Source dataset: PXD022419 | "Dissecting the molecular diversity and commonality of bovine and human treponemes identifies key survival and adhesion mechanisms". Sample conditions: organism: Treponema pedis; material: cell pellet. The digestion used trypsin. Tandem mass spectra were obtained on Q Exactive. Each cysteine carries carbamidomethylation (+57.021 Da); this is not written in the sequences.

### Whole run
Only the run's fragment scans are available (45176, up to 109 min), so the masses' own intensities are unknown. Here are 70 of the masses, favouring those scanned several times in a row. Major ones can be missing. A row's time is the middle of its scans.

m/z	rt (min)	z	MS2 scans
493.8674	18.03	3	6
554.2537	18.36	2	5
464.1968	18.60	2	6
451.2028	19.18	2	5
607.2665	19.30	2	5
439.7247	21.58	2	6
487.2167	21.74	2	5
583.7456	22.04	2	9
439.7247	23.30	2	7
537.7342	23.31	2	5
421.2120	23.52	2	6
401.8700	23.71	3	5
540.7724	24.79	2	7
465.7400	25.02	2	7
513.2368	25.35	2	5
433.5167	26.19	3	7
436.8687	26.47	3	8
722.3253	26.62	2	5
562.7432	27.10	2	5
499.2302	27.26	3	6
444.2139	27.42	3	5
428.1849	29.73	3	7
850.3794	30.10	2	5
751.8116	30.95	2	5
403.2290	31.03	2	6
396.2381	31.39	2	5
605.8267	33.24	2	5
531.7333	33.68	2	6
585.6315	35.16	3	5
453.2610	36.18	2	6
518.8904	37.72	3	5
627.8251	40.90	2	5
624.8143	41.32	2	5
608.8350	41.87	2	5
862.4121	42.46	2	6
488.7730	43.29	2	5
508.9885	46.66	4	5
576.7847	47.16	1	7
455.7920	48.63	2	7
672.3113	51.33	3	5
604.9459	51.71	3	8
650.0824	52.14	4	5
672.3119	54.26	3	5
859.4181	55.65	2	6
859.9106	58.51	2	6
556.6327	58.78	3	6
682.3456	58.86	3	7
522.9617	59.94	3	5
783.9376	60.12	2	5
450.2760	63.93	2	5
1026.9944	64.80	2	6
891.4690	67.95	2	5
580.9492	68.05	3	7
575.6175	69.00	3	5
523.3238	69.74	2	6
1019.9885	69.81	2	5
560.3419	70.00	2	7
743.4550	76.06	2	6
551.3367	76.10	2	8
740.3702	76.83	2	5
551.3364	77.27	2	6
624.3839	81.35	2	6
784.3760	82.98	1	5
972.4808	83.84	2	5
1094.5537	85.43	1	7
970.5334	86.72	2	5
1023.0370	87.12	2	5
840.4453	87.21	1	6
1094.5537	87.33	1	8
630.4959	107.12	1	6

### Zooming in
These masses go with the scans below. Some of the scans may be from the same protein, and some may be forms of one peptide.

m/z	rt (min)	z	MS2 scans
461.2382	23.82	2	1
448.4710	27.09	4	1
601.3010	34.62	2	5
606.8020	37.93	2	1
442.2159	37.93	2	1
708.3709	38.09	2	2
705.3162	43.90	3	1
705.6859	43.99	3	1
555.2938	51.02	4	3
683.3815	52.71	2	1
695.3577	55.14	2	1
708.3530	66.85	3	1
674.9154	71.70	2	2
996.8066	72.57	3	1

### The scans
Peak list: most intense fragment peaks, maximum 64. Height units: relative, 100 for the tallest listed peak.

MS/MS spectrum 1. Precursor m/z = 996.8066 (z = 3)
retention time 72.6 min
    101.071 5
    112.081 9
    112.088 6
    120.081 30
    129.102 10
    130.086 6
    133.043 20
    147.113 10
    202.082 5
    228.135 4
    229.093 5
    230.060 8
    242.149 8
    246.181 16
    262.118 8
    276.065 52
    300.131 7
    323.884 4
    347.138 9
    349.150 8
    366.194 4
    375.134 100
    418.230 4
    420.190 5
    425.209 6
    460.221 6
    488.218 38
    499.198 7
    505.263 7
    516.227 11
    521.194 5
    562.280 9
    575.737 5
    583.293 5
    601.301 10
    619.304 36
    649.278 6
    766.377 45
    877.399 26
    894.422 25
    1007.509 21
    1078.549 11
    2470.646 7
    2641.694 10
Putative peptide: CDVLIQNCLFNNASNFAIQFGGSGDVK [99%]
From: a variant or close relative of DUF1565 domain-containing protein (HMPREF9195_00873, A0AA87NR68, Treponema medium)
Peak assignments: 147.113 y1 | 246.181 y2 | 418.230 y4 | 505.263 y5 | 562.280 y6 | 619.304 y7 | 766.377 y8 | 894.422 y9 | 1007.509 y10 | 1078.549 y11 | 276.065 b2 | 375.134 b3 | 488.218 b4 | 601.301 b5 | 129.102 y1-H2O | 130.086 y1-NH3 | 877.399 y9-NH3 | 583.293 b5-H2O | 133.043 a1 | 347.138 a3 | 460.221 a4 | 202.082 int. SN | 229.093 int. NN | 242.149 int. IQ | 262.118 int. FN | 300.131 int. NNA | 349.150 int. SNF | 420.190 int. ASNF | 516.227 int. IQNC | 101.071 imm Q | 120.081 imm F

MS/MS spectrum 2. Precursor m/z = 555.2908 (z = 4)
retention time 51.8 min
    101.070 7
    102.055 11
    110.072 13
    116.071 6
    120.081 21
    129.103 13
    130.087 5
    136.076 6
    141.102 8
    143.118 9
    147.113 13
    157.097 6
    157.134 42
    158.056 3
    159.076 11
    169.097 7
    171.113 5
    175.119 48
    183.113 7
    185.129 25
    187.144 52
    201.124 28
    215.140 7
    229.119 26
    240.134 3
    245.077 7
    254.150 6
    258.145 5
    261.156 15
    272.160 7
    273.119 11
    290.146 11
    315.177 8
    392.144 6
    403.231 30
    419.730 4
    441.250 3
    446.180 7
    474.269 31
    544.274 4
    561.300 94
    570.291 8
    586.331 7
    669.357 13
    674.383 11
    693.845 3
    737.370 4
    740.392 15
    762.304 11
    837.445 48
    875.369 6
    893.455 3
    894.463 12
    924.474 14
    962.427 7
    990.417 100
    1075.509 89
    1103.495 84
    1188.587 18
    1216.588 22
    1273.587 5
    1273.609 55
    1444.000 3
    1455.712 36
Putative peptide: VEVNCHHNIIGLSALSAIDR [99%]
From: a variant or close relative of DUF1565 domain-containing protein (HMPREF9195_00873, A0AA87NR68, Treponema medium)
Peak assignments: 175.119 y1 | 290.146 y2 | 403.231 y3 | 474.269 y4 | 561.300 y5 | 674.383 y6 | 229.119 b2 | 990.417 b8 | 1103.495 b9 | 1216.588 b10 | 1273.609 b11 | 693.845 b12 2+ | 737.370 b13 2+ | 273.119 y2-NH3 | 544.274 y5-NH3 | 1455.712 b13-H2O | 201.124 a2 | 962.427 a8 | 1075.509 a9 | 1188.587 a10 | 143.118 int. IG-CO | 157.134 int. AL-CO | 159.076 int. SA | 171.113 int. IG | 185.129 int. AL | 240.134 int. GLS-H2O | 254.150 int. LSA-H2O | 258.145 int. GLS | 272.160 int. LSA | 102.055 imm E | 110.072 imm H

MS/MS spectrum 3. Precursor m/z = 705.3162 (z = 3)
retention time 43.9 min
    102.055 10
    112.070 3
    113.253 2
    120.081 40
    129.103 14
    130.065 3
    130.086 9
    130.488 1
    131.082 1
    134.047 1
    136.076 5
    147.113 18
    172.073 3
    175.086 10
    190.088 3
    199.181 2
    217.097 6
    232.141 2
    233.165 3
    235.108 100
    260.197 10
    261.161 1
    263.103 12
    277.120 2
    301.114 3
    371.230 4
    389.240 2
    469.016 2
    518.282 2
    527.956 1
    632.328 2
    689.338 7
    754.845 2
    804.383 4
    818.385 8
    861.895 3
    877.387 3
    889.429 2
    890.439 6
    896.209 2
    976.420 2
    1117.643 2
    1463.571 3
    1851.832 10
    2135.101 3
Putative peptide: DFEDVDRFNSAEGNEELK [99%]
From: a variant or close relative of DUF1565 domain-containing protein (HMPREF9195_00873, A0AA87NR68, Treponema medium)
Peak assignments: 147.113 y1 | 260.197 y2 | 389.240 y3 | 518.282 y4 | 632.328 y5 | 689.338 y6 | 818.385 y7 | 889.429 y8 | 754.845 y13 2+ | 804.383 y14 2+ | 861.895 y15 2+ | 1851.832 y16 | 263.103 b2 | 129.103 y1-H2O | 130.086 y1-NH3 | 371.230 y3-H2O | 235.108 a2 | 172.073 int. GN | 277.120 int. FE | 301.114 int. EGN | 102.055 imm E | 120.081 imm F

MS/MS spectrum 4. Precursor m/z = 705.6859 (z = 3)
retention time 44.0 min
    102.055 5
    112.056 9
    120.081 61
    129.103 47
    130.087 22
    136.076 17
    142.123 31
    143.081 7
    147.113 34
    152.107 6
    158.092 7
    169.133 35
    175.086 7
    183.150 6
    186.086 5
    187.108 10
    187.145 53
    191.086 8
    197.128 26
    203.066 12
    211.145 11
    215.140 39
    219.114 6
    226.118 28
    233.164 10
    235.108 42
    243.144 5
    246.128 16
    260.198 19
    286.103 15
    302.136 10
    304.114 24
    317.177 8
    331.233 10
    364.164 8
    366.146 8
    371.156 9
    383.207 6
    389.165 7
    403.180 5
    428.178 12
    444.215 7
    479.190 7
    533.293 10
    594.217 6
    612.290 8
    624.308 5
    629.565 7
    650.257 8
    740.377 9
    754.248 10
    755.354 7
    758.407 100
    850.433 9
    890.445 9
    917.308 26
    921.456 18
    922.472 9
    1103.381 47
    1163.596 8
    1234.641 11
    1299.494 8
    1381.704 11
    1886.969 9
Putative peptide: ITSDVSMFANKYPQSDALK [99%]
From: a variant or close relative of DUF1565 domain-containing protein (HMPREF9195_00873, A0AA87NR68, Treponema medium)
Peak assignments: 147.113 y1 | 260.198 y2 | 331.233 y3 | 533.293 y5 | 758.407 y7 | 921.456 y8 | 1163.596 y10 | 1234.641 y11 | 1381.704 y12 | 215.140 b2 | 129.103 y1-H2O | 130.087 y1-NH3 | 197.128 b2-H2O | 187.145 a2 | 158.092 int. AN-CO | 186.086 int. AN | 187.108 int. VS | 203.066 int. SD | 219.114 int. FA | 226.118 int. PQ | 243.144 int. NK | 286.103 int. TSD-H2O | 302.136 int. SDV | 304.114 int. TSD | 366.146 int. SMF | 389.165 int. SDVS | 403.180 int. TSDV | 428.178 int. PQSD | 120.081 imm F | 136.076 imm Y

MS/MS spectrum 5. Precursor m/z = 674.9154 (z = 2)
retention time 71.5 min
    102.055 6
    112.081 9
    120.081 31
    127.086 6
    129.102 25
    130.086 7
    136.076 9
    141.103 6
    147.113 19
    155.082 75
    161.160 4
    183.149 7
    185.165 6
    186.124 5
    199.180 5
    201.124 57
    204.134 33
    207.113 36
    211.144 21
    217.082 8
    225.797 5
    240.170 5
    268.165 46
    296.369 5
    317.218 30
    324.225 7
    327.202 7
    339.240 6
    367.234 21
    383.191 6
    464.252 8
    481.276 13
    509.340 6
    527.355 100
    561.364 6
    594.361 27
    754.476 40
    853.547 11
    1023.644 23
Putative peptide: DIPGLVNIPILGK [99%]
From: ABC transporter permease (TPE_1414, S6A8I9, Treponema pedis)
Peak assignments: 147.113 y1 | 204.134 y2 | 317.218 y3 | 527.355 y5 | 754.476 y7 | 853.547 y8 | 1023.644 y10 | 383.191 b4 | 129.102 y1-H2O | 130.086 y1-NH3 | 186.124 y2-H2O | 201.124 a2 | 127.086 int. PG-CO | 155.082 int. PG | 183.149 int. IP-CO | 211.144 int. IP | 268.165 int. IPG | 324.225 int. IPI | 327.202 int. LVN | 367.234 int. PGLV | 481.276 int. PGLVN | 594.361 int. PGLVNI

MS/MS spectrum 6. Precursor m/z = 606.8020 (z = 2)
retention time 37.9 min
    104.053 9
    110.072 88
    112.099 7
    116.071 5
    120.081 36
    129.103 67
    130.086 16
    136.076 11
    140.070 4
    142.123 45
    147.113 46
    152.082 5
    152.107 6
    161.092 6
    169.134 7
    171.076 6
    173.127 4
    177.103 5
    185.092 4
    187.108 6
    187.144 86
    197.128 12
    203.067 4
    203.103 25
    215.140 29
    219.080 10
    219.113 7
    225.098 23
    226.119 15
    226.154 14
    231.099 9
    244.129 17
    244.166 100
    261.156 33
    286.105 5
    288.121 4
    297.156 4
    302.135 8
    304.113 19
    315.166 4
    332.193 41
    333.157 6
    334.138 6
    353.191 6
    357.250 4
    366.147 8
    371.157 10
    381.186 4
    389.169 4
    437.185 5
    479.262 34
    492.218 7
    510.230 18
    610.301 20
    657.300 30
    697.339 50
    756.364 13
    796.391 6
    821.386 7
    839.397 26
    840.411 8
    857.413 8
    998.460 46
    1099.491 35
Relative to scan 4, the neutral mass is about 902.45 Da lighter. Shared peaks include that scan's b2 and y1. Moved by the same mass: that scan's y10 to 261.156 (y2 here), y11 to 332.193 (y3 here), y12 to 479.262 (y4 here).
Putative peptide: ITSDVSMFANK [99%]
From: a variant or close relative of DUF1565 domain-containing protein (HMPREF9195_00873, A0AA87NR68, Treponema medium)
Peak assignments: 147.113 y1 | 261.156 y2 | 332.193 y3 | 479.262 y4 | 610.301 y5 | 697.339 y6 | 998.460 y9 | 215.140 b2 | 129.103 y1-H2O | 130.086 y1-NH3 | 244.129 y2-NH3 | 315.166 y3-NH3 | 197.128 b2-H2O | 187.144 a2 | 187.108 int. VS | 203.067 int. SD | 219.080 int. SM | 219.113 int. FA | 286.105 int. TSD-H2O | 302.135 int. SDV | 304.113 int. TSD | 333.157 int. FAN | 366.147 int. SMF | 389.169 int. SDVS | 437.185 int. SMFA | 104.053 imm M | 120.081 imm F
Looks chimeric with: HSGVEFVTIPK (2+, m/z 607.33): 225.098 b2 | 244.166 y2 | 357.250 y3 | 381.186 b4 | 510.230 b5 | 657.300 b6 | 756.364 b7 | 857.413 b8

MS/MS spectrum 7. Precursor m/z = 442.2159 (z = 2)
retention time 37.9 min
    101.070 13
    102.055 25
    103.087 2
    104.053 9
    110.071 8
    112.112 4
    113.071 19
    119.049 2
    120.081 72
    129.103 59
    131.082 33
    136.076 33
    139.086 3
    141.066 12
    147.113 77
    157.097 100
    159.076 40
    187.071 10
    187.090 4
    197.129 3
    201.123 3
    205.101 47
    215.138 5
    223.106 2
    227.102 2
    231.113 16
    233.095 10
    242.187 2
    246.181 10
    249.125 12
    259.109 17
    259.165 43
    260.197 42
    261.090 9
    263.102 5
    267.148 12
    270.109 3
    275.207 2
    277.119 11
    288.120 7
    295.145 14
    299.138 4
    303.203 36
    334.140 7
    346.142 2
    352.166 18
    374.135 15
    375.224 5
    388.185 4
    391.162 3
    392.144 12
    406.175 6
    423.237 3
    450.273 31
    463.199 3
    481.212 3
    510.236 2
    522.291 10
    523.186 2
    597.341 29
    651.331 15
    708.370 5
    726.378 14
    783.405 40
Putative peptide: TMEFDIK [99%]
From: a variant or close relative of DUF1565 domain-containing protein (HMPREF9195_00873, A0AA87NR68, Treponema medium)
Peak assignments: 147.113 y1 | 260.197 y2 | 375.224 y3 | 522.291 y4 | 651.331 y5 | 233.095 b2 | 129.103 y1-H2O | 242.187 y2-H2O | 205.101 a2 | 334.140 a3 | 374.135 int. EFD-H2O | 392.144 int. EFD | 523.186 int. MEFD | 102.055 imm E | 104.053 imm M | 120.081 imm F
Looks chimeric with: TGEFFGVK (2+, m/z 442.73): 159.076 b2 | 246.181 y2 | 288.120 b3 | 303.203 y3 | 450.273 y4 | 597.341 y5 | 726.378 y6 | 783.405 y7

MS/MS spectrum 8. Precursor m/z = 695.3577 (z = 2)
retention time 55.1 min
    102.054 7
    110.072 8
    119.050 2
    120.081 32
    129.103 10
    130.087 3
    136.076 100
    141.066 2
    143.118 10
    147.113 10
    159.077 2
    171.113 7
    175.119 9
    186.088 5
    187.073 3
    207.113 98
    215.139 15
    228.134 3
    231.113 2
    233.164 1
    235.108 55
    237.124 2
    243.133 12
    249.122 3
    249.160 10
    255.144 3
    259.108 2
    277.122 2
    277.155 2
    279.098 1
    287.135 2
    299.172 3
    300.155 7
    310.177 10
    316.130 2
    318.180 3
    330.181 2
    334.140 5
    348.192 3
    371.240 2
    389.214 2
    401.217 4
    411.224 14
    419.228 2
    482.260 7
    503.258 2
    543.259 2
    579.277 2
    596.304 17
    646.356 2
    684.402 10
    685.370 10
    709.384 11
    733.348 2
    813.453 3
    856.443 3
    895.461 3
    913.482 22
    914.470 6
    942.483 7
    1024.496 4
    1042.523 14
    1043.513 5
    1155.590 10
Putative peptide: AYLEGFLNATYK [99%]
From: a variant or close relative of DUF1565 domain-containing protein (HMPREF9195_00873, A0AA87NR68, Treponema medium)
Peak assignments: 147.113 y1 | 310.177 y2 | 411.224 y3 | 482.260 y4 | 596.304 y5 | 709.384 y6 | 856.443 y7 | 913.482 y8 | 1042.523 y9 | 1155.590 y10 | 235.108 b2 | 348.192 b3 | 129.103 y1-H2O | 130.087 y1-NH3 | 579.277 y5-NH3 | 895.461 y8-H2O | 1024.496 y9-H2O | 330.181 b3-H2O | 207.113 a2 | 159.077 int. EG-CO | 186.088 int. NA | 187.073 int. EG | 215.139 int. LE-CO | 228.134 int. LN | 243.133 int. LE | 249.160 int. YL-CO | 277.155 int. YL | 287.135 int. NAT | 299.172 int. LNA | 300.155 int. LEG | 316.130 int. EGF-H2O | 318.180 int. GFL | 334.140 int. EGF | 102.054 imm E | 120.081 imm F | 136.076 imm Y

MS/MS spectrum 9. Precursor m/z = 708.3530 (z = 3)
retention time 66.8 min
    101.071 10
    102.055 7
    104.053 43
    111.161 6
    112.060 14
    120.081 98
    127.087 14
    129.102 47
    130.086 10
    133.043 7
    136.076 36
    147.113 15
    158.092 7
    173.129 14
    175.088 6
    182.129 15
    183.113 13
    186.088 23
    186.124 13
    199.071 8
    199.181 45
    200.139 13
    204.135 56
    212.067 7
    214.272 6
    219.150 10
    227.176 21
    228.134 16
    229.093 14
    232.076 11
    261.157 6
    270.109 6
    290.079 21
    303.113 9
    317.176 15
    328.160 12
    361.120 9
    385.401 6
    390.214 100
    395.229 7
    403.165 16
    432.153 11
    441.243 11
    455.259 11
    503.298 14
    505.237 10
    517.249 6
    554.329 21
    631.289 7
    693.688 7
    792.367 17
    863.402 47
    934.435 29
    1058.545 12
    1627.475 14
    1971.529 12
Putative peptide: ILNNVFTANAMAACEIWGK [99%]
From: a variant or close relative of DUF1565 domain-containing protein (HMPREF9195_00873, A0AA87NR68, Treponema medium)
Peak assignments: 147.113 y1 | 204.135 y2 | 390.214 y3 | 503.298 y4 | 792.367 y6 | 863.402 y7 | 934.435 y8 | 227.176 b2 | 455.259 b4 | 554.329 b5 | 1058.545 b10 | 129.102 y1-H2O | 130.086 y1-NH3 | 186.124 y2-H2O | 199.181 a2 | 158.092 int. AN-CO | 186.088 int. AN | 200.139 int. LN-CO | 228.134 int. LN | 229.093 int. NN | 232.076 int. AC | 290.079 int. CE | 303.113 int. AAC | 328.160 int. NNV | 361.120 int. ACE | 403.165 int. CEI | 432.153 int. AACE | 441.243 int. LNNV | 102.055 imm E | 104.053 imm M | 120.081 imm F | 133.043 imm C(cam)

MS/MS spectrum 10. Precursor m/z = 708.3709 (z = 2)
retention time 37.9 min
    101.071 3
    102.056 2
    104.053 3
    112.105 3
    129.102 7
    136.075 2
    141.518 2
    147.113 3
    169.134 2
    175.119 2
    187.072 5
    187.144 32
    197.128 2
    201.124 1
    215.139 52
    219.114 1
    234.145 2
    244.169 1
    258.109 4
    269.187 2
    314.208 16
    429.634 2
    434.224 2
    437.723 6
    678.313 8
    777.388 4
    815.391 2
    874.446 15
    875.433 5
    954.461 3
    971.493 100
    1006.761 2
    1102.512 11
Putative peptide: TLVMPPVSSNGTGR [99%]
From: a variant or close relative of DUF1565 domain-containing protein (HMPREF9195_00873, A0AA87NR68, Treponema medium)
Peak assignments: 175.119 y1 | 678.313 y7 | 777.388 y8 | 874.446 y9 | 437.723 y9 2+ | 971.493 y10 | 215.139 b2 | 314.208 b3 | 954.461 y10-NH3 | 197.128 b2-H2O | 187.144 a2 | 104.053 imm M

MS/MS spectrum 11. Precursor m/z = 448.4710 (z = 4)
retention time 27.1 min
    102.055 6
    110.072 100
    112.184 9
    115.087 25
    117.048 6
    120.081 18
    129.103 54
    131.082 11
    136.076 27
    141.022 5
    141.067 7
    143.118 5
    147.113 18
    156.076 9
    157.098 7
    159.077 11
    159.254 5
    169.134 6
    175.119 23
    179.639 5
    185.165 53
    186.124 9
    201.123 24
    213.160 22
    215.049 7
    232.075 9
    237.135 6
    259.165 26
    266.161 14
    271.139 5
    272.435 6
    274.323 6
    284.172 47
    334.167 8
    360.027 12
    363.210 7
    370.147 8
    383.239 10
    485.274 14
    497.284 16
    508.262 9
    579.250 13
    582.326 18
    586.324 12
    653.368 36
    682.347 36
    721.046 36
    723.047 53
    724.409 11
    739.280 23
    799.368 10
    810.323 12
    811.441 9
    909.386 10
Putative peptide: ACGEHPSAVASAGVNVHK [99%]
From: ABC transporter permease (TPE_1414, S6A8I9, Treponema pedis)
Peak assignments: 147.113 y1 | 284.172 y2 | 383.239 y3 | 497.284 y4 | 653.368 y6 | 724.409 y7 | 811.441 y8 | 232.075 b2 | 739.280 b7 | 370.147 b7 2+ | 810.323 b8 | 909.386 b9 | 129.103 y1-H2O | 266.161 y2-H2O | 271.139 int. GVN | 102.055 imm E | 110.072 imm H

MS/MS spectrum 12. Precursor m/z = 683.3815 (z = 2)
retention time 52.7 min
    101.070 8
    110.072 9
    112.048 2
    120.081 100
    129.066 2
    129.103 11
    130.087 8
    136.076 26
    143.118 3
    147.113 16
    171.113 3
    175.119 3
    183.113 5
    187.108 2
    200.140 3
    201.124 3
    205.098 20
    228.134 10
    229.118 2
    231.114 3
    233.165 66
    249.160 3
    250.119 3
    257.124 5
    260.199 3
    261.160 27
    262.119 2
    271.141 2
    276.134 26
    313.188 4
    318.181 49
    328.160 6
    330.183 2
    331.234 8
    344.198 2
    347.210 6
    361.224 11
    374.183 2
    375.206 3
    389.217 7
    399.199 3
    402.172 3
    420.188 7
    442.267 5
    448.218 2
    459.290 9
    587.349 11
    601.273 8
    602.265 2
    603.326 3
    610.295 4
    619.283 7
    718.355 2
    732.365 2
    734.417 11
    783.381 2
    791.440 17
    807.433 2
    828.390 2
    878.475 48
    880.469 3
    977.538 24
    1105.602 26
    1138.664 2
Putative peptide: LFGAVSGFGAQAIK [99%]
From: a variant or close relative of DUF1565 domain-containing protein (HMPREF9195_00873, A0AA87NR68, Treponema medium)
Peak assignments: 147.113 y1 | 260.199 y2 | 331.234 y3 | 459.290 y4 | 587.349 y6 | 734.417 y7 | 791.440 y8 | 878.475 y9 | 977.538 y10 | 1105.602 y12 | 261.160 b2 | 318.181 b3 | 389.217 b4 | 129.103 y1-H2O | 130.087 y1-NH3 | 442.267 y4-NH3 | 233.165 a2 | 361.224 a4 | 129.066 int. GA | 143.118 int. AV-CO | 171.113 int. AV | 187.108 int. VS | 205.098 int. FG | 228.134 int. GAV | 257.124 int. GAQ | 262.119 int. GFG | 271.141 int. AQA | 276.134 int. FGA | 313.188 int. QAI | 328.160 int. GAQA | 375.206 int. FGAV | 101.070 imm Q | 120.081 imm F

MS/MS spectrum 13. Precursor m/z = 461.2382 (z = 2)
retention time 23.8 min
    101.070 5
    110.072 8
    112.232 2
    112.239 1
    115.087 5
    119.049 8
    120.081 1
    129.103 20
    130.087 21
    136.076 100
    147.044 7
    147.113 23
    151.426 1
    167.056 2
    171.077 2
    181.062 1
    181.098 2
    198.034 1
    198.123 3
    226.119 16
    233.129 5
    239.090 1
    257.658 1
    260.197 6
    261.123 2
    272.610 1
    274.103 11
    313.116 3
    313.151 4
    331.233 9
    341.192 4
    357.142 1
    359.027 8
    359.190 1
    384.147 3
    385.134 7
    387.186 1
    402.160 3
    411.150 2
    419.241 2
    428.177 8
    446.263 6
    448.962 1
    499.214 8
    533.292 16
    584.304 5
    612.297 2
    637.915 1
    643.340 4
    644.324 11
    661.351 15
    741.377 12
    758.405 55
Relative to scan 4, this peptide measures about 1193.57 Da lighter. The peaks in common include that scan's y1, y2, y3, y5 and y7.
Putative peptide: YPQSDALK [99%]
From: a variant or close relative of DUF1565 domain-containing protein (HMPREF9195_00873, A0AA87NR68, Treponema medium)
Peak assignments: 147.113 y1 | 260.197 y2 | 331.233 y3 | 446.263 y4 | 533.292 y5 | 661.351 y6 | 758.405 y7 | 261.123 b2 | 129.103 y1-H2O | 130.087 y1-NH3 | 643.340 y6-H2O | 644.324 y6-NH3 | 741.377 y7-NH3 | 233.129 a2 | 198.123 int. PQ-CO | 226.119 int. PQ | 274.103 int. SDA | 313.151 int. PQS | 387.186 int. SDAL | 402.160 int. QSDA | 428.177 int. PQSD | 499.214 int. PQSDA | 612.297 int. PQSDAL | 101.070 imm Q | 136.076 imm Y

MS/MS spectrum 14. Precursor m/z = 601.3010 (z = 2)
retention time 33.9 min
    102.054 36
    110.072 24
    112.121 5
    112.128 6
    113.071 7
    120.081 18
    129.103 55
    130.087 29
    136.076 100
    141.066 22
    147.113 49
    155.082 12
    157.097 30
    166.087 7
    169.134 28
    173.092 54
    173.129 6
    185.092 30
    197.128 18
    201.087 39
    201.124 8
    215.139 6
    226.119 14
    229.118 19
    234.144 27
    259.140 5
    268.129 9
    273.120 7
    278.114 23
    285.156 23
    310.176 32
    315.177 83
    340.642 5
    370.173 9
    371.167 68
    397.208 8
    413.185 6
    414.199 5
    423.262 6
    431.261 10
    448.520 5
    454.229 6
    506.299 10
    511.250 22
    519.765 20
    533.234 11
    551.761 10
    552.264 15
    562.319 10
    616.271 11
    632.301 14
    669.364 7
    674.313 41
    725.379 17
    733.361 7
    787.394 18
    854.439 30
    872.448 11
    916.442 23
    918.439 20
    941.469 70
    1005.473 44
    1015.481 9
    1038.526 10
Putative peptide: NAVEIYGGYSK with an M+1 precursor [99%]
From: a variant or close relative of DUF1565 domain-containing protein (HMPREF9195_00873, A0AA87NR68, Treponema medium)
Peak assignments: 147.113 y1 | 234.144 y2 | 397.208 y3 | 454.229 y4 | 511.250 y5 | 674.313 y6 | 787.394 y7 | 916.442 y8 | 285.156 b3 | 414.199 b4 | 129.103 y1-H2O | 130.087 y1-NH3 | 268.129 b3-NH3 | 278.114 int. YGG | 102.054 imm E | 136.076 imm Y

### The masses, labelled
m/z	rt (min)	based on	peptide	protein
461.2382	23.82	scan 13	YPQSDALK	a variant or close relative of DUF1565 domain-containing protein (A0AA87NR68)
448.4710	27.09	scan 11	ACGEHPSAVASAGVNVHK	ABC transporter permease (S6A8I9)
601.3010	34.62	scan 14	NAVEIYGGYSK with an M+1 precursor	a variant or close relative of DUF1565 domain-containing protein (A0AA87NR68)
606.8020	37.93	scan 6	ITSDVSMFANK	a variant or close relative of DUF1565 domain-containing protein (A0AA87NR68)
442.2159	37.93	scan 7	TMEFDIK	a variant or close relative of DUF1565 domain-containing protein (A0AA87NR68)
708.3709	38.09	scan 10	TLVMPPVSSNGTGR	a variant or close relative of DUF1565 domain-containing protein (A0AA87NR68)
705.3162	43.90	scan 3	DFEDVDRFNSAEGNEELK	a variant or close relative of DUF1565 domain-containing protein (A0AA87NR68)
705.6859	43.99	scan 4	ITSDVSMFANKYPQSDALK	a variant or close relative of DUF1565 domain-containing protein (A0AA87NR68)
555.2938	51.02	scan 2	VEVNCHHNIIGLSALSAIDR	a variant or close relative of DUF1565 domain-containing protein (A0AA87NR68)
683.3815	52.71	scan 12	LFGAVSGFGAQAIK	a variant or close relative of DUF1565 domain-containing protein (A0AA87NR68)
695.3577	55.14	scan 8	AYLEGFLNATYK	a variant or close relative of DUF1565 domain-containing protein (A0AA87NR68)
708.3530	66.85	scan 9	ILNNVFTANAMAACEIWGK	a variant or close relative of DUF1565 domain-containing protein (A0AA87NR68)
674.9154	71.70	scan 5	DIPGLVNIPILGK	ABC transporter permease (S6A8I9)
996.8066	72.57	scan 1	CDVLIQNCLFNNASNFAIQFGGSGDVK	a variant or close relative of DUF1565 domain-containing protein (A0AA87NR68)

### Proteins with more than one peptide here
- Scans 1, 2, 3, 4, 6, 7, 8, 9, 10, 12, 13 and 14: 12 peptides of DUF1565 domain-containing protein (HMPREF9195_00873, A0AA87NR68, Treponema medium) or of its close relatives.
- Scans 5 and 11: 2 peptides of ABC transporter permease (TPE_1414, S6A8I9, Treponema pedis). These scans cover residues 133-145 and 180-197 of its 310 residues.